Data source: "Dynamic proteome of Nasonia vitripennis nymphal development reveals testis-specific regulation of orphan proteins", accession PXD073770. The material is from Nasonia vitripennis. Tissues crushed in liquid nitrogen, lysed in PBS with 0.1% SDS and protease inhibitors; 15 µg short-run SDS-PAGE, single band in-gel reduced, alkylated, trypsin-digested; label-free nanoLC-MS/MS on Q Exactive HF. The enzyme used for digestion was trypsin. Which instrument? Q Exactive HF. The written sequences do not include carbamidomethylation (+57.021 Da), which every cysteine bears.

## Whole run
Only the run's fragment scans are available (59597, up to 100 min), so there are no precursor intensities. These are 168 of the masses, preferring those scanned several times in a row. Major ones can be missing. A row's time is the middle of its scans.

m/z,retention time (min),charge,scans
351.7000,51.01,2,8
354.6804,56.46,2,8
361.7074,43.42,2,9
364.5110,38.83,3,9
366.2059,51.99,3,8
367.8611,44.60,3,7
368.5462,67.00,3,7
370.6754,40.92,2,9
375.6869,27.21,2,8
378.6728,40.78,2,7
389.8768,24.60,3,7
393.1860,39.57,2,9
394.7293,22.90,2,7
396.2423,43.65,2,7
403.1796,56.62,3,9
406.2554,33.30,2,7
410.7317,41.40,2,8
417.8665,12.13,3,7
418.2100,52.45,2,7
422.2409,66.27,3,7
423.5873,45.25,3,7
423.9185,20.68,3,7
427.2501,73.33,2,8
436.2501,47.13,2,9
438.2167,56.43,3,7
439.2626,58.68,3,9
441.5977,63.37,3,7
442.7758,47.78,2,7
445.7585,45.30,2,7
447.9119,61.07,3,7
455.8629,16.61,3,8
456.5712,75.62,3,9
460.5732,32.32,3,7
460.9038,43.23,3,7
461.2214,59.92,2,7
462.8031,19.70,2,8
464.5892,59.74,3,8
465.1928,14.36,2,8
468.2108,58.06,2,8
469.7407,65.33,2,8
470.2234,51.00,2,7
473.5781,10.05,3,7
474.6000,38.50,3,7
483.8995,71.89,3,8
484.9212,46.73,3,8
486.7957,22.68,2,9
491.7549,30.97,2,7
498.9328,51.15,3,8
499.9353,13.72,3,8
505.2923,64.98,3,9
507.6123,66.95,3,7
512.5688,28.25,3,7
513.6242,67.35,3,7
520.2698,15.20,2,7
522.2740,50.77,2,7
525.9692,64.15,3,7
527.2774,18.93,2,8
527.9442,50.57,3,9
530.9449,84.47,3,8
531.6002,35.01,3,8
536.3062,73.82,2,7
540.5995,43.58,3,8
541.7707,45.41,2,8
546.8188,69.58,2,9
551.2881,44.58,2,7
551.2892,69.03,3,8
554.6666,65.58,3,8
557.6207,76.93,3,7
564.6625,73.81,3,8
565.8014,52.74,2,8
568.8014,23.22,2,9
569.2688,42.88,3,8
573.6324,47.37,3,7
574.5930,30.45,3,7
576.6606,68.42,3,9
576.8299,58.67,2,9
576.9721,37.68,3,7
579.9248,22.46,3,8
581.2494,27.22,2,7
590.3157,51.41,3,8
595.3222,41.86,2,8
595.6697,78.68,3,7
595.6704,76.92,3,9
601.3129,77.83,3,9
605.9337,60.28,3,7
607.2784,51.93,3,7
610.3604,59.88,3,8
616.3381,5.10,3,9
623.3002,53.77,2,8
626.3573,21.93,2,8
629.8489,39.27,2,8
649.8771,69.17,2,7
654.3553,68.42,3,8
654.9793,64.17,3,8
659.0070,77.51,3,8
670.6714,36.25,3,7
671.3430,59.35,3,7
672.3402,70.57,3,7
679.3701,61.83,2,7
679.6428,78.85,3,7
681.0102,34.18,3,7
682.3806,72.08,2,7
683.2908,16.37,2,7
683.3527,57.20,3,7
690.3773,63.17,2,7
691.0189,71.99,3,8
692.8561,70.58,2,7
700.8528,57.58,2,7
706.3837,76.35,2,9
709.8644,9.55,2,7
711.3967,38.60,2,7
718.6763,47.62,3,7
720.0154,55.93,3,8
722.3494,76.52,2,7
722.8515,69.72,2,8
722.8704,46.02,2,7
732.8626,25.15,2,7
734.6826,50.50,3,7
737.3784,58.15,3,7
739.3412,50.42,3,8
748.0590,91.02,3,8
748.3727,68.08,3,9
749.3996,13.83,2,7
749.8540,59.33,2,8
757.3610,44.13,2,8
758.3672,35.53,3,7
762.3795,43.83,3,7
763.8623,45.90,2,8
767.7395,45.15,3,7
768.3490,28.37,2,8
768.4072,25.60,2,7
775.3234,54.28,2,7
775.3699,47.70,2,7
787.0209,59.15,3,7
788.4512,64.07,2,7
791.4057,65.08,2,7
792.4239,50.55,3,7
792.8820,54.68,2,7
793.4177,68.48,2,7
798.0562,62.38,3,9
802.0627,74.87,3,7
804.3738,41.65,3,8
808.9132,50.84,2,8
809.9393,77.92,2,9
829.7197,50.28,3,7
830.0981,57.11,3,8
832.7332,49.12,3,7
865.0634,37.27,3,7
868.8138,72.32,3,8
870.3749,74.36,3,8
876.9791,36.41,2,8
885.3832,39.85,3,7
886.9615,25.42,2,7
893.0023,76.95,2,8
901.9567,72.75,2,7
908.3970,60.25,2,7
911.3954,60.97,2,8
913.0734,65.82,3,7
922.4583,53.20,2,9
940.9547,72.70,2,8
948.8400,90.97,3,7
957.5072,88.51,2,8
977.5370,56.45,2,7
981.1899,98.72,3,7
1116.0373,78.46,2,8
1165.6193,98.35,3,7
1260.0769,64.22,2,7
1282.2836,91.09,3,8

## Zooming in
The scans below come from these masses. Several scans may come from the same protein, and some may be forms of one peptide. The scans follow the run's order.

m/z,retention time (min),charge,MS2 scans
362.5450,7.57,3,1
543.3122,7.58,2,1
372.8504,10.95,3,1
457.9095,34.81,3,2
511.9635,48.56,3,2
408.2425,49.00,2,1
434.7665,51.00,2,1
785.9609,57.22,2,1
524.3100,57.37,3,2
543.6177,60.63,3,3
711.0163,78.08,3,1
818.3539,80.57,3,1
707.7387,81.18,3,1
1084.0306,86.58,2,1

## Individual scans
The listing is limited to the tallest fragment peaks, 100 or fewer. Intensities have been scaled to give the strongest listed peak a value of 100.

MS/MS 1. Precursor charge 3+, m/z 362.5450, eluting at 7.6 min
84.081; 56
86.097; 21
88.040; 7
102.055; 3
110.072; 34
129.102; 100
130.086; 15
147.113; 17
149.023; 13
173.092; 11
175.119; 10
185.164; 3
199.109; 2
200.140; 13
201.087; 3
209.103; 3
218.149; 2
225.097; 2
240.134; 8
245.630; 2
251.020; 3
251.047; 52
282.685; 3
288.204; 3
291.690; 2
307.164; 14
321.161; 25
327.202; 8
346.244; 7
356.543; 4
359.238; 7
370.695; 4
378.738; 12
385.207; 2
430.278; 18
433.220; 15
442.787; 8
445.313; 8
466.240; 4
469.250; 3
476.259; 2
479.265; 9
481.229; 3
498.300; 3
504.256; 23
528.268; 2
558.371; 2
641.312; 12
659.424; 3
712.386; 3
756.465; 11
Sequences that fit:
  RFEAHVAKK - confident
Protein: Aminopeptidase (A0A7M7H8G4)
Ions assigned:
84.081 Imm-K-NH3
102.055 Imm-E
110.072 Imm-H
129.102 y1-H2O+
130.086 y1-NH3+
147.113 y1+
291.690 y5++
321.161 b5++
346.244 y3+
356.543 precursor-H2O+++
370.695 b6++
433.220 b3+
445.313 y4+
476.259 a4+
504.256 b4+
641.312 b5+

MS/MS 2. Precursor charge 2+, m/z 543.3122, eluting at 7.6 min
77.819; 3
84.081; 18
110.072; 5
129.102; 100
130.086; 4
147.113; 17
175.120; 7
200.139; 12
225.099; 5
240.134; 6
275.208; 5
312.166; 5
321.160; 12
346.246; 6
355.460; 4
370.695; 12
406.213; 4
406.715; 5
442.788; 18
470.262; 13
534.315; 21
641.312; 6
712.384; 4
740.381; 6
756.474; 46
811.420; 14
The same neutral mass as scan 1, in a different charge state and at about the same time. Shared peaks include scan 1's b5+, b5++, b6++, y1+ and y3+.
Sequences that fit:
  RFEAHVAKK - fairly confident
Protein: Aminopeptidase (A0A7M7H8G4)
Ions assigned:
84.081 Imm-K-NH3
110.072 Imm-H
129.102 y1-H2O+
130.086 y1-NH3+
147.113 y1+
275.208 y2+
321.160 b5++
346.246 y3+
370.695 b6++
406.213 b7++
470.262 b8++
534.315 precursor-H2O++
641.312 b5+
712.384 a6+
740.381 b6+
811.420 b7+

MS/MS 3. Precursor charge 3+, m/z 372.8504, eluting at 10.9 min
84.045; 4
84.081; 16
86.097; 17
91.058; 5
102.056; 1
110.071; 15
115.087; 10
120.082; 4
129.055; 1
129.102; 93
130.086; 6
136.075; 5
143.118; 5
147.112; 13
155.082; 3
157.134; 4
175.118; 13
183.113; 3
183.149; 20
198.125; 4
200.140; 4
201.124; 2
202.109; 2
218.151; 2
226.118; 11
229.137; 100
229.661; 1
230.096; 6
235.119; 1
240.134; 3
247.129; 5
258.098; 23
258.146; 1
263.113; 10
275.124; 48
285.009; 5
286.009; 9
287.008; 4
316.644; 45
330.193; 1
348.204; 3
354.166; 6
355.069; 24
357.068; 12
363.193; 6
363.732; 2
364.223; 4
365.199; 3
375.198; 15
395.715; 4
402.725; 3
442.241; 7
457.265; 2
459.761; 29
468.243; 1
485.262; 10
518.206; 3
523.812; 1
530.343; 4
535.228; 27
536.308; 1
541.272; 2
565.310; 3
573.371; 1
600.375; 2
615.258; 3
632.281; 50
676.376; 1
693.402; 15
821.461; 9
Sequences that fit:
  HHPIPCAER - confident
Protein: Aminopeptidase (A0A7M7H8G4)
Ions assigned:
84.045 Imm-E-H2O
86.097 Imm-L/I
102.056 Imm-E
110.071 Imm-H
175.118 y1+
247.129 a2+
275.124 b2+
316.644 y5++
348.204 internal HPI
354.166 b3-H2O+
375.198 y3+
457.265 a4+
485.262 b4+
518.206 y4-NH3+
535.228 y4+
615.258 y5-NH3+
632.281 y5+

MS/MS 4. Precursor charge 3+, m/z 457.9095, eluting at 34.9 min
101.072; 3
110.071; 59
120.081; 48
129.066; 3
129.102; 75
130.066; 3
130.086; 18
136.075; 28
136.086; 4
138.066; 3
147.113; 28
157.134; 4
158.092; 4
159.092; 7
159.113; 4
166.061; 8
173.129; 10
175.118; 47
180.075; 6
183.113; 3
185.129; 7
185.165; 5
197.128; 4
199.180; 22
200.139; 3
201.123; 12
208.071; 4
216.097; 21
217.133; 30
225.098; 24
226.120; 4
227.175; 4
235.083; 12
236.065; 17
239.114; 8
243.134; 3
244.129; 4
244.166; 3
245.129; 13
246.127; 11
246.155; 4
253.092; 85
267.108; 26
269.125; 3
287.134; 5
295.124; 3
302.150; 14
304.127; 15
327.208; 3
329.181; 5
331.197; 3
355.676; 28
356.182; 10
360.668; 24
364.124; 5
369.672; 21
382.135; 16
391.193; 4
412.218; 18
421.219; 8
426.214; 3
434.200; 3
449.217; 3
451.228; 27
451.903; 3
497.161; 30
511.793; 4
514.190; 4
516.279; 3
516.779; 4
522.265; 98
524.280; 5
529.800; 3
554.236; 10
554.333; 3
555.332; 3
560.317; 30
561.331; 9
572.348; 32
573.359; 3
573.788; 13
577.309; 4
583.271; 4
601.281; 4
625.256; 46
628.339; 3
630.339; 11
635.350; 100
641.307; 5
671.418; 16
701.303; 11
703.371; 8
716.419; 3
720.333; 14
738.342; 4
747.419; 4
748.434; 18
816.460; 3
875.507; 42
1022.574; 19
Sequences that fit:
  DHPFGFVARPTK - confident
Protein: UBC core domain-containing protein (A0A7M7HGQ6)
Ions assigned:
110.071 Imm-H
120.081 Imm-F
129.102 y1-H2O+
130.086 y1-NH3+
147.113 y1+
225.098 a2+
235.083 b2-H2O+
253.092 b2+
302.150 internal PFG
449.217 internal PFGF
451.903 precursor-H2O+++
511.793 y9++
554.236 b5+
560.317 y10++
572.348 y5+
671.418 y6+
701.303 b6+
875.507 y8+
1022.574 y9+

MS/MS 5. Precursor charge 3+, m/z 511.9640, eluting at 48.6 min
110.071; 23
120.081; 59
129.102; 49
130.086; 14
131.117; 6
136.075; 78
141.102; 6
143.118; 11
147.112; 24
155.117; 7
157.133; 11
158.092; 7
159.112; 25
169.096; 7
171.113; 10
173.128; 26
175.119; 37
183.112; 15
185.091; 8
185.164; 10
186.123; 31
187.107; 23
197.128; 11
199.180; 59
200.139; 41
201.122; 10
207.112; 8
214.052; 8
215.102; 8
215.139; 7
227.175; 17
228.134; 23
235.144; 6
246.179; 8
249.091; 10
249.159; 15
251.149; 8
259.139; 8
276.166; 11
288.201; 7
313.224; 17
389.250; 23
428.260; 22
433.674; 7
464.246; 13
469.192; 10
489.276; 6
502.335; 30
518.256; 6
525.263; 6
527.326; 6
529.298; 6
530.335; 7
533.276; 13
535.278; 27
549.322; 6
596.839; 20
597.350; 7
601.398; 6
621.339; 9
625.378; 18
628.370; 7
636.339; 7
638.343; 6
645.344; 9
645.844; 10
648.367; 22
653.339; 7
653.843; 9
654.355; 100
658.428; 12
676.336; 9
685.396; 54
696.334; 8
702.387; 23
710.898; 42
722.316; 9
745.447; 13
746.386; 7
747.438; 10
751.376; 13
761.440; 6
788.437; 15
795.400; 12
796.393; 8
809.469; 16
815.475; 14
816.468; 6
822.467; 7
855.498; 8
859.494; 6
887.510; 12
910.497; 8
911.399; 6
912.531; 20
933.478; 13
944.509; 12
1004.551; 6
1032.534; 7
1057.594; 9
Sequences that fit:
  LIDRYQSGVLLTR - confident
Protein: Aminopeptidase (A0A7M7H8G4)
Ions assigned:
136.075 Imm-Y
158.092 y1-NH3+
175.119 y1+
186.123 y3-H2O++
199.180 a2+
227.175 b2+
259.139 y2-NH3+
276.166 y2+
389.250 y3+
428.260 y8-H2O++
502.335 y4+
596.839 y10++
601.398 y5+
645.344 y11-H2O++
645.844 y11-NH3++
654.355 y11++
658.428 y6+
702.387 y12-NH3++
710.898 y12++
745.447 y7+
855.498 y8-H2O+
933.478 b8+
Further peaks fit a co-eluting peptide: RINQIYVIATSTR/3 at m/z 512.30, with y4+ 464.246, b5+ 625.378, y6+ 648.367, y7+ 747.438, b6+ 788.437, b7+ 887.510, y8+ 910.497

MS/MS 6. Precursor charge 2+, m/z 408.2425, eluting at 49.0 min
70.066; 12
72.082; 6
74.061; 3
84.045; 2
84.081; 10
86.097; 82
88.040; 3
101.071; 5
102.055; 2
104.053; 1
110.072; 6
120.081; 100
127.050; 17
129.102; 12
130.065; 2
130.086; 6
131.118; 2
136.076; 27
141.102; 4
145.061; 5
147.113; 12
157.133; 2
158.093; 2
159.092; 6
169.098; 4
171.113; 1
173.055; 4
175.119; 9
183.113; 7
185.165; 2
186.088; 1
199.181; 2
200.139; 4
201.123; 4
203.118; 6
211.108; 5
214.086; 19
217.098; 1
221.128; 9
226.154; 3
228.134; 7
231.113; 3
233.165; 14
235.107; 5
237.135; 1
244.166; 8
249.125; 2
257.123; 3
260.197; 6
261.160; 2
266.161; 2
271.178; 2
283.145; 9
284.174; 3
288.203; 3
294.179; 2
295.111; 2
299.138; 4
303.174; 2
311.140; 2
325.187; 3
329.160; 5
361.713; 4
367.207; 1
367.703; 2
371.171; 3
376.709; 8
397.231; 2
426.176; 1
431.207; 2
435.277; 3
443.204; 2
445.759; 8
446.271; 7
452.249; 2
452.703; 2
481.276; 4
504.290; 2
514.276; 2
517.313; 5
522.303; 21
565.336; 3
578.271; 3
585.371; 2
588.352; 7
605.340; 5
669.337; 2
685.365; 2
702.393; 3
Sequences that fit:
  LNAAWLK - confident
Protein: Aminopeptidase (A0A7M7H8G4)
Ions assigned:
84.081 Imm-K-NH3
86.097 Imm-L/I
129.102 y1-H2O+
130.086 y1-NH3+
147.113 y1+
159.092 Imm-W
200.139 a2+
211.108 b2-NH3+
228.134 b2+
257.123 internal NAA
260.197 y2+
271.178 a3+
329.160 internal AAW
443.204 internal NAAW
446.271 y3+
517.313 y4+
588.352 y5+
685.365 y6-NH3+
702.393 y6+

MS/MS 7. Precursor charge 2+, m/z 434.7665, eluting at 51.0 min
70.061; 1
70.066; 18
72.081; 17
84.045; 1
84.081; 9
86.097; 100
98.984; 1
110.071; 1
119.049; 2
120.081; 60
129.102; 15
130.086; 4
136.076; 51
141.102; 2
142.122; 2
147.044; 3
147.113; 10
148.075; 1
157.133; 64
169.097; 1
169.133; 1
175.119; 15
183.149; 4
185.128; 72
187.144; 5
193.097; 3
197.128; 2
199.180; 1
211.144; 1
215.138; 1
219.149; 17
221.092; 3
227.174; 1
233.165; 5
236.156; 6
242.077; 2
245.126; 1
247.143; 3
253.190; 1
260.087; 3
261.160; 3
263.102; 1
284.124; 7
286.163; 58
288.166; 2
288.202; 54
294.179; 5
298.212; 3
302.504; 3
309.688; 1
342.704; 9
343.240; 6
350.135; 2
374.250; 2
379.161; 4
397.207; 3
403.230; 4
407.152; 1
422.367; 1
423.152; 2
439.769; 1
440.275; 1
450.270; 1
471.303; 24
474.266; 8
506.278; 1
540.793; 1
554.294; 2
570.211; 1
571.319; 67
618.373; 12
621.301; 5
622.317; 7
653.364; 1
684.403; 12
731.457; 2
Sequences that fit:
  AILPADLR - confident
Protein: Aminopeptidase (A0A7M7H8G4)
Ions assigned:
70.066 Imm-P
86.097 Imm-L/I
141.102 internal PA-CO
157.133 a2+
169.097 internal PA
175.119 y1+
183.149 internal LP-CO
185.128 b2+
199.180 internal IL-CO
211.144 internal LP
227.174 internal IL
284.124 internal PAD
286.163 y5++
288.202 y2+
298.212 b3+
342.704 y6++
397.207 internal LPAD
403.230 y3+
474.266 y4+
554.294 y5-NH3+
571.319 y5+
684.403 y6+

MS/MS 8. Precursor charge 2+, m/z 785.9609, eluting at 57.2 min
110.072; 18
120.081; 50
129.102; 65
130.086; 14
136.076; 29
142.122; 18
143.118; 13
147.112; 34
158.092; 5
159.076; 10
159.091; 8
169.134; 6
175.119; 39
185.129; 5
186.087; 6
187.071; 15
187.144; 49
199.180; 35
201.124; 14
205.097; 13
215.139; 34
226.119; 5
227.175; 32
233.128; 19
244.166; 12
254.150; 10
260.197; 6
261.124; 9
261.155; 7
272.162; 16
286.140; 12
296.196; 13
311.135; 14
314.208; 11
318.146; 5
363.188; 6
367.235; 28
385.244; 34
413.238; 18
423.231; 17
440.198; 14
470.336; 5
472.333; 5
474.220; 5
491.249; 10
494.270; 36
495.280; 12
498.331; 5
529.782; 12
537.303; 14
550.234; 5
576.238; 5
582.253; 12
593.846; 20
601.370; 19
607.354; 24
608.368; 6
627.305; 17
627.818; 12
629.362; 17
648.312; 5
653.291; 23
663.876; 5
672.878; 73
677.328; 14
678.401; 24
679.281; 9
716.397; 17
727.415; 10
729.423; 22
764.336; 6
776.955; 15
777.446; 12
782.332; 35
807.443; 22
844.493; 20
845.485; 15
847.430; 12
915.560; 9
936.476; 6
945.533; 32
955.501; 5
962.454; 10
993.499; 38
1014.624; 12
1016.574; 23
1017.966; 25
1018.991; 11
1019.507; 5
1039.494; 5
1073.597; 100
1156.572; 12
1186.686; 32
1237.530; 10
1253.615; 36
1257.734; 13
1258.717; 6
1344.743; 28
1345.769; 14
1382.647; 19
Sequences that fit:
  ILSALGATKDEALLR - confident
Protein: Aminopeptidase (A0A7M7H8G4)
Ions assigned:
158.092 y1-NH3+
175.119 y1+
199.180 a2+
227.175 b2+
254.150 internal LSA-H2O
272.162 internal LSA
296.196 b3-H2O+
314.208 b3+
367.235 b4-H2O+
385.244 b4+
470.336 a5+
472.333 y4+
474.220 internal TKDE
498.331 b5+
537.303 y10++
593.846 y11++
601.370 y5+
608.368 b7-H2O+
629.362 y12++
663.876 y13-H2O++
672.878 y13++
716.397 y6+
729.423 y14++
776.955 precursor-H2O++
777.446 precursor-NH3++
844.493 y7+
945.533 y8+
1016.574 y9+
1073.597 y10+
1186.686 y11+
1257.734 y12+
1344.743 y13+

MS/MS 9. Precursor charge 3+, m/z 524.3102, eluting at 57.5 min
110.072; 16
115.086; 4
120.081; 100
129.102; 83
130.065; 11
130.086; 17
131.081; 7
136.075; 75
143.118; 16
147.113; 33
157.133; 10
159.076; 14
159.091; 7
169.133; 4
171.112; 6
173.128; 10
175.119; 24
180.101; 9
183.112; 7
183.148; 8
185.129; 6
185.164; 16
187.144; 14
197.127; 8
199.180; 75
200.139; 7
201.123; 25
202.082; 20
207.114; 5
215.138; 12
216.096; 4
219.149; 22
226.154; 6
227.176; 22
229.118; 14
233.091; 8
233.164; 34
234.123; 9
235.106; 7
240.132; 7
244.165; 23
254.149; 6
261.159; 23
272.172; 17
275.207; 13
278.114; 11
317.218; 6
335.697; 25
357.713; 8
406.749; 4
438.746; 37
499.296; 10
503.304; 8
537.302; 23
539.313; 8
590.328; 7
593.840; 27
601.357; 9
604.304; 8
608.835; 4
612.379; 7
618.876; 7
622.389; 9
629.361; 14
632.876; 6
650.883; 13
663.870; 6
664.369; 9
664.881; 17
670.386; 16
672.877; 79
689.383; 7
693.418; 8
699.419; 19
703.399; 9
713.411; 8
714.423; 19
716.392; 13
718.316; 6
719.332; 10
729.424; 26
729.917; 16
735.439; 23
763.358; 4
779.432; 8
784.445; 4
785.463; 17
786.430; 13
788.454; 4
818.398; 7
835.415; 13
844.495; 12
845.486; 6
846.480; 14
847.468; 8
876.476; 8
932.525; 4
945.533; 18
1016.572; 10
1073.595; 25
The same neutral mass as scan 8, at another charge and at about the same time. The peaks in common include scan 8's y8+, y9+, y10+, y10++, y11++, y12++, y13++ and y14++.
Sequences that fit:
  ILSALGATKDEALLR - confident
Protein: Aminopeptidase (A0A7M7H8G4)
Ions assigned:
175.119 y1+
199.180 a2+
227.176 b2+
537.302 y10++
593.840 y11++
601.357 y5+
629.361 y12++
663.870 y13-H2O++
664.369 y13-NH3++
672.877 y13++
716.392 y6+
729.424 y14++
844.495 y7+
945.533 y8+
1016.572 y9+
1073.595 y10+

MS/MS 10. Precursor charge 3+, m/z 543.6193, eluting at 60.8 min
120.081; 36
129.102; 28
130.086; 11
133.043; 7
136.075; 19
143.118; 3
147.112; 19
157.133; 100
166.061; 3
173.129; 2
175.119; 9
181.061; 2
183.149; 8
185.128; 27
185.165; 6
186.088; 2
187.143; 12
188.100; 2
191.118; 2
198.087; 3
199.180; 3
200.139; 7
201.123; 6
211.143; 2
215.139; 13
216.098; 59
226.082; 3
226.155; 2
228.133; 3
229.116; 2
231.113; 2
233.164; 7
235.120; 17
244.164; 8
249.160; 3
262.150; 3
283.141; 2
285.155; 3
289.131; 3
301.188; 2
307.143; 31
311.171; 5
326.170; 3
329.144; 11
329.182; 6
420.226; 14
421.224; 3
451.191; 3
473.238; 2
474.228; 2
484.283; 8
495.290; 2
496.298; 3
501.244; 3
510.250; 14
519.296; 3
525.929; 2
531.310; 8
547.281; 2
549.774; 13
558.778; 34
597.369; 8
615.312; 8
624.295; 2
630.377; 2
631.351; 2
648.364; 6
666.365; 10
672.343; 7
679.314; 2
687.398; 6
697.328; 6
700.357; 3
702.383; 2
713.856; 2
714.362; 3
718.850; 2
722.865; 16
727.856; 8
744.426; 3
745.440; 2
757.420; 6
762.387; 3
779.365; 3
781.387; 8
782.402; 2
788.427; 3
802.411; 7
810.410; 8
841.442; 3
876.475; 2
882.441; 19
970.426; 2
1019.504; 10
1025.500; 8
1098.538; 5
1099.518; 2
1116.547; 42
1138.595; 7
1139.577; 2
Sequences that fit:
  ALTNLPHTDFVLCK - confident
Protein: Eukaryotic translation initiation factor 3 subunit K (100117980, A0A7M7G7D7)
Ions assigned:
120.081 Imm-F
129.102 y1-H2O+
130.086 y1-NH3+
133.043 Imm-C(cam)
147.112 y1+
157.133 a2+
183.149 internal LP-CO
185.128 b2+
187.143 internal LT-CO
188.100 internal TN-CO
198.087 internal TN-H2O
200.139 internal NL-CO
211.143 internal LP
215.139 internal LT
216.098 internal TN
228.133 internal NL
235.120 internal PH
289.131 y2-H2O+
307.143 y2+
311.171 internal LTN-H2O
329.182 internal LTN
420.226 y3+
451.191 internal PHTD
473.238 b9-H2O++
495.290 b5-H2O+
501.244 y8-H2O++
510.250 y8++
519.296 y4+
549.774 y9-H2O++
558.778 y9++
615.312 y10++
666.365 y5+
672.343 y11++
697.328 internal PHTDFV
713.856 y12-H2O++
714.362 y12-H2O++ isotope
722.865 y12++
781.387 y6+
882.441 y7+
1019.504 y8+
1098.538 y9-H2O+
1099.518 y9-NH3+
1116.547 y9+

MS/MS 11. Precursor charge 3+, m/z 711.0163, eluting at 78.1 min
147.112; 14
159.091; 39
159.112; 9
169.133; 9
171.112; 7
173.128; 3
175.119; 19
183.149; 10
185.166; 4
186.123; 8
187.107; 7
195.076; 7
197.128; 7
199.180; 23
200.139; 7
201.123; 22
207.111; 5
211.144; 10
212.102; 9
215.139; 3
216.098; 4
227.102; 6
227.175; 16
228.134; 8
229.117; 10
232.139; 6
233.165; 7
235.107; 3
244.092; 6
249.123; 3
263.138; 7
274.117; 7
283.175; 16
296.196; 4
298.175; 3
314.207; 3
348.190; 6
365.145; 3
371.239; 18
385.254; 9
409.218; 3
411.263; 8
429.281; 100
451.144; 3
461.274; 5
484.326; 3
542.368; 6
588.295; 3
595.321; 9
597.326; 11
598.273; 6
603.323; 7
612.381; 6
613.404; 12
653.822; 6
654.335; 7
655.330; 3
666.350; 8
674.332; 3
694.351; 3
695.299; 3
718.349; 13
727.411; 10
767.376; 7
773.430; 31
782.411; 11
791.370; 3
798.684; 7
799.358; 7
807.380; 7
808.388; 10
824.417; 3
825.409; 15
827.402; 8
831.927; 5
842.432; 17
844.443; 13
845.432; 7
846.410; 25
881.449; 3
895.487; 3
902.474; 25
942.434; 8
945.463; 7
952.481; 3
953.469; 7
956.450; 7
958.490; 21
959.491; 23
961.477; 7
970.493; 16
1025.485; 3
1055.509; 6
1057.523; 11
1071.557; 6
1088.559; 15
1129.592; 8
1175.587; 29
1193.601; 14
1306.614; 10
Sequences that fit:
  NPDGTLNLMSWECAIPGKK - confident
Protein: UBC core domain-containing protein (A0A7M7HGQ6)
Ions assigned:
147.112 y1+
159.091 Imm-W
195.076 b2-NH3+
212.102 b2+
283.175 internal PGK
429.281 y4+
542.368 y5+
588.295 y10++
598.273 b6+
613.404 y6+
653.822 y11++
695.299 b7-NH3+
767.376 y13++
773.430 y7+
808.388 b8-NH3+
825.409 b8+
902.474 y8+
956.450 b9+
1025.485 b10-H2O+
1088.559 y9+
1175.587 y10+
1306.614 y11+

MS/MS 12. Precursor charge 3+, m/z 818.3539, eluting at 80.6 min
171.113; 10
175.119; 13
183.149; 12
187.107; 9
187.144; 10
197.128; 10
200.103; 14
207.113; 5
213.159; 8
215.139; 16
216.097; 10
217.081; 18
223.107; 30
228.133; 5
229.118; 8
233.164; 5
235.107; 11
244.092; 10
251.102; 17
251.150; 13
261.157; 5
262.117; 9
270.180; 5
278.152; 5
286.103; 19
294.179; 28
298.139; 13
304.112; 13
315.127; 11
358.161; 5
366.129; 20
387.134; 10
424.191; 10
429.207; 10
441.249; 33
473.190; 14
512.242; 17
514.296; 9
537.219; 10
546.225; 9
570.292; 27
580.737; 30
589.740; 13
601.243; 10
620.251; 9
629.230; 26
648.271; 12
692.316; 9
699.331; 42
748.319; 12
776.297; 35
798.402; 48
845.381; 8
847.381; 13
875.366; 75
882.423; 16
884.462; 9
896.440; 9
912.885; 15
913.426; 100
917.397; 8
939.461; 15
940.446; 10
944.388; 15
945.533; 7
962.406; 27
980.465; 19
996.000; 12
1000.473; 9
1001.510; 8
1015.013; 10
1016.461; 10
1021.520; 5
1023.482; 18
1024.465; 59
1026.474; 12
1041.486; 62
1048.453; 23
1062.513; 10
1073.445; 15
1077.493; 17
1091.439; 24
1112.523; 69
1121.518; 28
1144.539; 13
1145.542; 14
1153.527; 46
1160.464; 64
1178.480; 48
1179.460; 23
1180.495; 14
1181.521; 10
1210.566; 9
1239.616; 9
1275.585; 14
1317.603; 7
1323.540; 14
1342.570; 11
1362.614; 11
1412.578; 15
Sequences that fit:
  CTTEHFVSESYAQDVEEFFK - fairly confident
Protein: Aminopeptidase (A0A7M7H8G4)
Ions assigned:
187.107 internal VS
200.103 internal AQ
207.113 internal YA-CO
216.097 internal QD-CO
217.081 internal SE
223.107 internal SY-CO
229.118 internal VE
235.107 internal YA
244.092 internal QD
251.102 internal SY
286.103 internal SES-H2O
294.179 y2+
304.112 internal SES
315.127 internal AQD
358.161 internal VEE
441.249 y3+
473.190 internal DVEE
512.242 y8-H2O++
537.219 b9-H2O++
546.225 b9++
570.292 y4+
580.737 b10-H2O++
589.740 b10++
629.230 b5+
699.331 y5+
776.297 b6+
798.402 y6+
875.366 b7+
913.426 y7+
944.388 b8-H2O+
962.406 b8+
1023.482 y8-H2O+
1024.465 y8-NH3+
1041.486 y8+
1073.445 b9-H2O+
1091.439 b9+
1112.523 y9+
1160.464 b10-H2O+
1178.480 b10+
1275.585 y10+
1323.540 b11-H2O+
1362.614 y11+
1412.578 b12+

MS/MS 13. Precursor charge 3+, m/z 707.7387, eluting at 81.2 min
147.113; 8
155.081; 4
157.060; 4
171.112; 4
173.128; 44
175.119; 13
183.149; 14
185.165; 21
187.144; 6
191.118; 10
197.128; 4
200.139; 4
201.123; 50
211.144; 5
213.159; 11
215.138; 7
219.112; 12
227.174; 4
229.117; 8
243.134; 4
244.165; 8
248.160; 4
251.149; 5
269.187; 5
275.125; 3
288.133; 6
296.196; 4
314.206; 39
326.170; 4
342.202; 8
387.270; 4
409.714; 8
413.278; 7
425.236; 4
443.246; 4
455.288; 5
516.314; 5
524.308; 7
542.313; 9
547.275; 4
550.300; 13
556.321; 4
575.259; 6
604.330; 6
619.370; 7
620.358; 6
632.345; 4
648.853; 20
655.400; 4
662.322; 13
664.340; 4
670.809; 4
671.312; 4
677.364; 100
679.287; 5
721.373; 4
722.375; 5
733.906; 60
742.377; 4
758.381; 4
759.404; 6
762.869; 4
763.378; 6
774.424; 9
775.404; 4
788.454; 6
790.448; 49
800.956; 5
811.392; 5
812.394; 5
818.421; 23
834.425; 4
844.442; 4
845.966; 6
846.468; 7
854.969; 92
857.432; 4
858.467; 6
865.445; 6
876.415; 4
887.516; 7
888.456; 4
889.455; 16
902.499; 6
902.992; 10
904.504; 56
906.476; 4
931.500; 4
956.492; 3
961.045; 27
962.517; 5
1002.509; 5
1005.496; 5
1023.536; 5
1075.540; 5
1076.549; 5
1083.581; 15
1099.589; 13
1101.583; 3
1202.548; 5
Sequences that fit:
  SLLVELLGGRPQVNEEVLR - confident
Protein: Eukaryotic translation initiation factor 3 subunit K (100117980, A0A7M7G7D7)
Ions assigned:
171.112 internal LG
173.128 a2+
175.119 y1+
185.165 internal LV-CO
201.123 b2+
213.159 internal LV
215.138 internal EL-CO
227.174 internal LL
229.117 internal VE
243.134 internal EL
296.196 b3-H2O+
314.206 b3+
342.202 internal LVE
387.270 y3+
413.278 b4+
455.288 internal LLVE
516.314 y4+
524.308 b5-H2O+
542.313 b5+
648.853 y11++
655.400 b6+
677.364 y12++
733.906 y13++
742.377 y6-NH3+
759.404 y6+
790.448 y14++
845.966 y15-H2O++
846.468 y15-H2O++ isotope
854.969 y15++
858.467 y7+
904.504 y16++
961.045 y17++
1083.581 y9+

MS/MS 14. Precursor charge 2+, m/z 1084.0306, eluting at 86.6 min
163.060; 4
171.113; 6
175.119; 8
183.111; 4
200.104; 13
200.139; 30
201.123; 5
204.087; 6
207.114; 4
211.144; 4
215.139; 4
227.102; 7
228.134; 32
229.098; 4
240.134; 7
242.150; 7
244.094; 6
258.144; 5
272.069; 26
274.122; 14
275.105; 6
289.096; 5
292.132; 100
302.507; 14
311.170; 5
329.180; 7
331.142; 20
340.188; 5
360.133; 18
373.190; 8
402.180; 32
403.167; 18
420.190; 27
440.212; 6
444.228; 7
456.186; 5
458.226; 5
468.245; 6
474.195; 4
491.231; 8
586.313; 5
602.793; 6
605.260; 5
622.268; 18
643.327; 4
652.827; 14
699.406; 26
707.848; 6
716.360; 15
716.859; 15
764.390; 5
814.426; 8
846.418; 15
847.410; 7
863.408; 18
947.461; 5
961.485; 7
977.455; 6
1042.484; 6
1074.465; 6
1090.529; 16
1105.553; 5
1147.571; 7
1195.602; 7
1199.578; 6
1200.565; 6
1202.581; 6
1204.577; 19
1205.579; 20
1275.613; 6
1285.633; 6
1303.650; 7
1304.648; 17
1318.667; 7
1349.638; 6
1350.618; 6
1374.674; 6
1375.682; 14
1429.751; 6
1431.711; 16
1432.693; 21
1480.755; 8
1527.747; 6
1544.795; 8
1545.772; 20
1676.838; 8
Sequences that fit:
  NITEKIDFENVAGLMAQCL via the M+1 peak - confident
Protein: Eukaryotic translation initiation factor 3 subunit K (100117980, A0A7M7G7D7)
Ions assigned:
171.113 internal VA
200.104 internal AQ
200.139 a2+
215.139 internal IT
228.134 b2+
240.134 internal EK-H2O
242.150 internal AGL
244.094 internal EN
258.144 internal EK
274.122 y2-H2O+
289.096 internal QC
292.132 y2+
311.170 b3-H2O+
329.180 b3+
331.142 internal MAQ
360.133 internal AQC
373.190 internal AGLM
402.180 y3-H2O+
403.167 y3-NH3+
420.190 y3+
440.212 b4-H2O+
444.228 internal LMAQ
458.226 b4+
474.195 y4-NH3+
491.231 y4+
586.313 b5+
602.793 b10++
622.268 y5+
643.327 b11-H2O++
699.406 b6+
707.848 b13-NH3++
716.360 b13++
716.859 b13++ isotope
764.390 b14-NH3++
814.426 b7+
846.418 y15-NH3++
863.408 y8+
961.485 b8+
1090.529 b9+
1204.577 b10+
1205.579 y11+
1285.633 b11-H2O+
1303.650 b11+
1304.648 b11+ isotope
1374.674 b12+
1375.682 b12+ isotope
1431.711 b13+
1527.747 b14-NH3+
1544.795 b14+

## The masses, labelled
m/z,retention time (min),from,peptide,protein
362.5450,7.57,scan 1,RFEAHVAKK,Aminopeptidase (A0A7M7H8G4)
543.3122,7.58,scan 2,RFEAHVAKK,Aminopeptidase (A0A7M7H8G4)
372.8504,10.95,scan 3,HHPIPCAER,Aminopeptidase (A0A7M7H8G4)
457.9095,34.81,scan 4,DHPFGFVARPTK,UBC core domain-containing protein (A0A7M7HGQ6)
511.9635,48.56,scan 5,LIDRYQSGVLLTR,Aminopeptidase (A0A7M7H8G4)
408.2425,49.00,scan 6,LNAAWLK,Aminopeptidase (A0A7M7H8G4)
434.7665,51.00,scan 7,AILPADLR,Aminopeptidase (A0A7M7H8G4)
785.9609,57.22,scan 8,ILSALGATKDEALLR,Aminopeptidase (A0A7M7H8G4)
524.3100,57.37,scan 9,ILSALGATKDEALLR,Aminopeptidase (A0A7M7H8G4)
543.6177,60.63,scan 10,ALTNLPHTDFVLCK,Eukaryotic translation initiation factor 3 subunit K (A0A7M7G7D7)
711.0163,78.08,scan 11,NPDGTLNLMSWECAIPGKK,UBC core domain-containing protein (A0A7M7HGQ6)
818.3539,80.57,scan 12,CTTEHFVSESYAQDVEEFFK,Aminopeptidase (A0A7M7H8G4)
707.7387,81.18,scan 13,SLLVELLGGRPQVNEEVLR,Eukaryotic translation initiation factor 3 subunit K (A0A7M7G7D7)
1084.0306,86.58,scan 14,NITEKIDFENVAGLMAQCL via the M+1 peak,Eukaryotic translation initiation factor 3 subunit K (A0A7M7G7D7)

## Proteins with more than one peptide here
- Scans 1, 2, 3, 5, 6, 7, 8, 9 and 12: 7 peptides of Aminopeptidase (A0A7M7H8G4). These scans cover residues 805-821, 856-870, 914-926, 930-958 and 969-975 of its 989 residues.
- Scans 4 and 11: 2 peptides of UBC core domain-containing protein (A0A7M7HGQ6). These scans cover residues 19-49 of its 159 residues.
- Scans 10, 13 and 14: 3 peptides of Eukaryotic translation initiation factor 3 subunit K (100117980, A0A7M7G7D7). These scans cover residues 71-84, 154-172 and 201-219 of its 219 residues.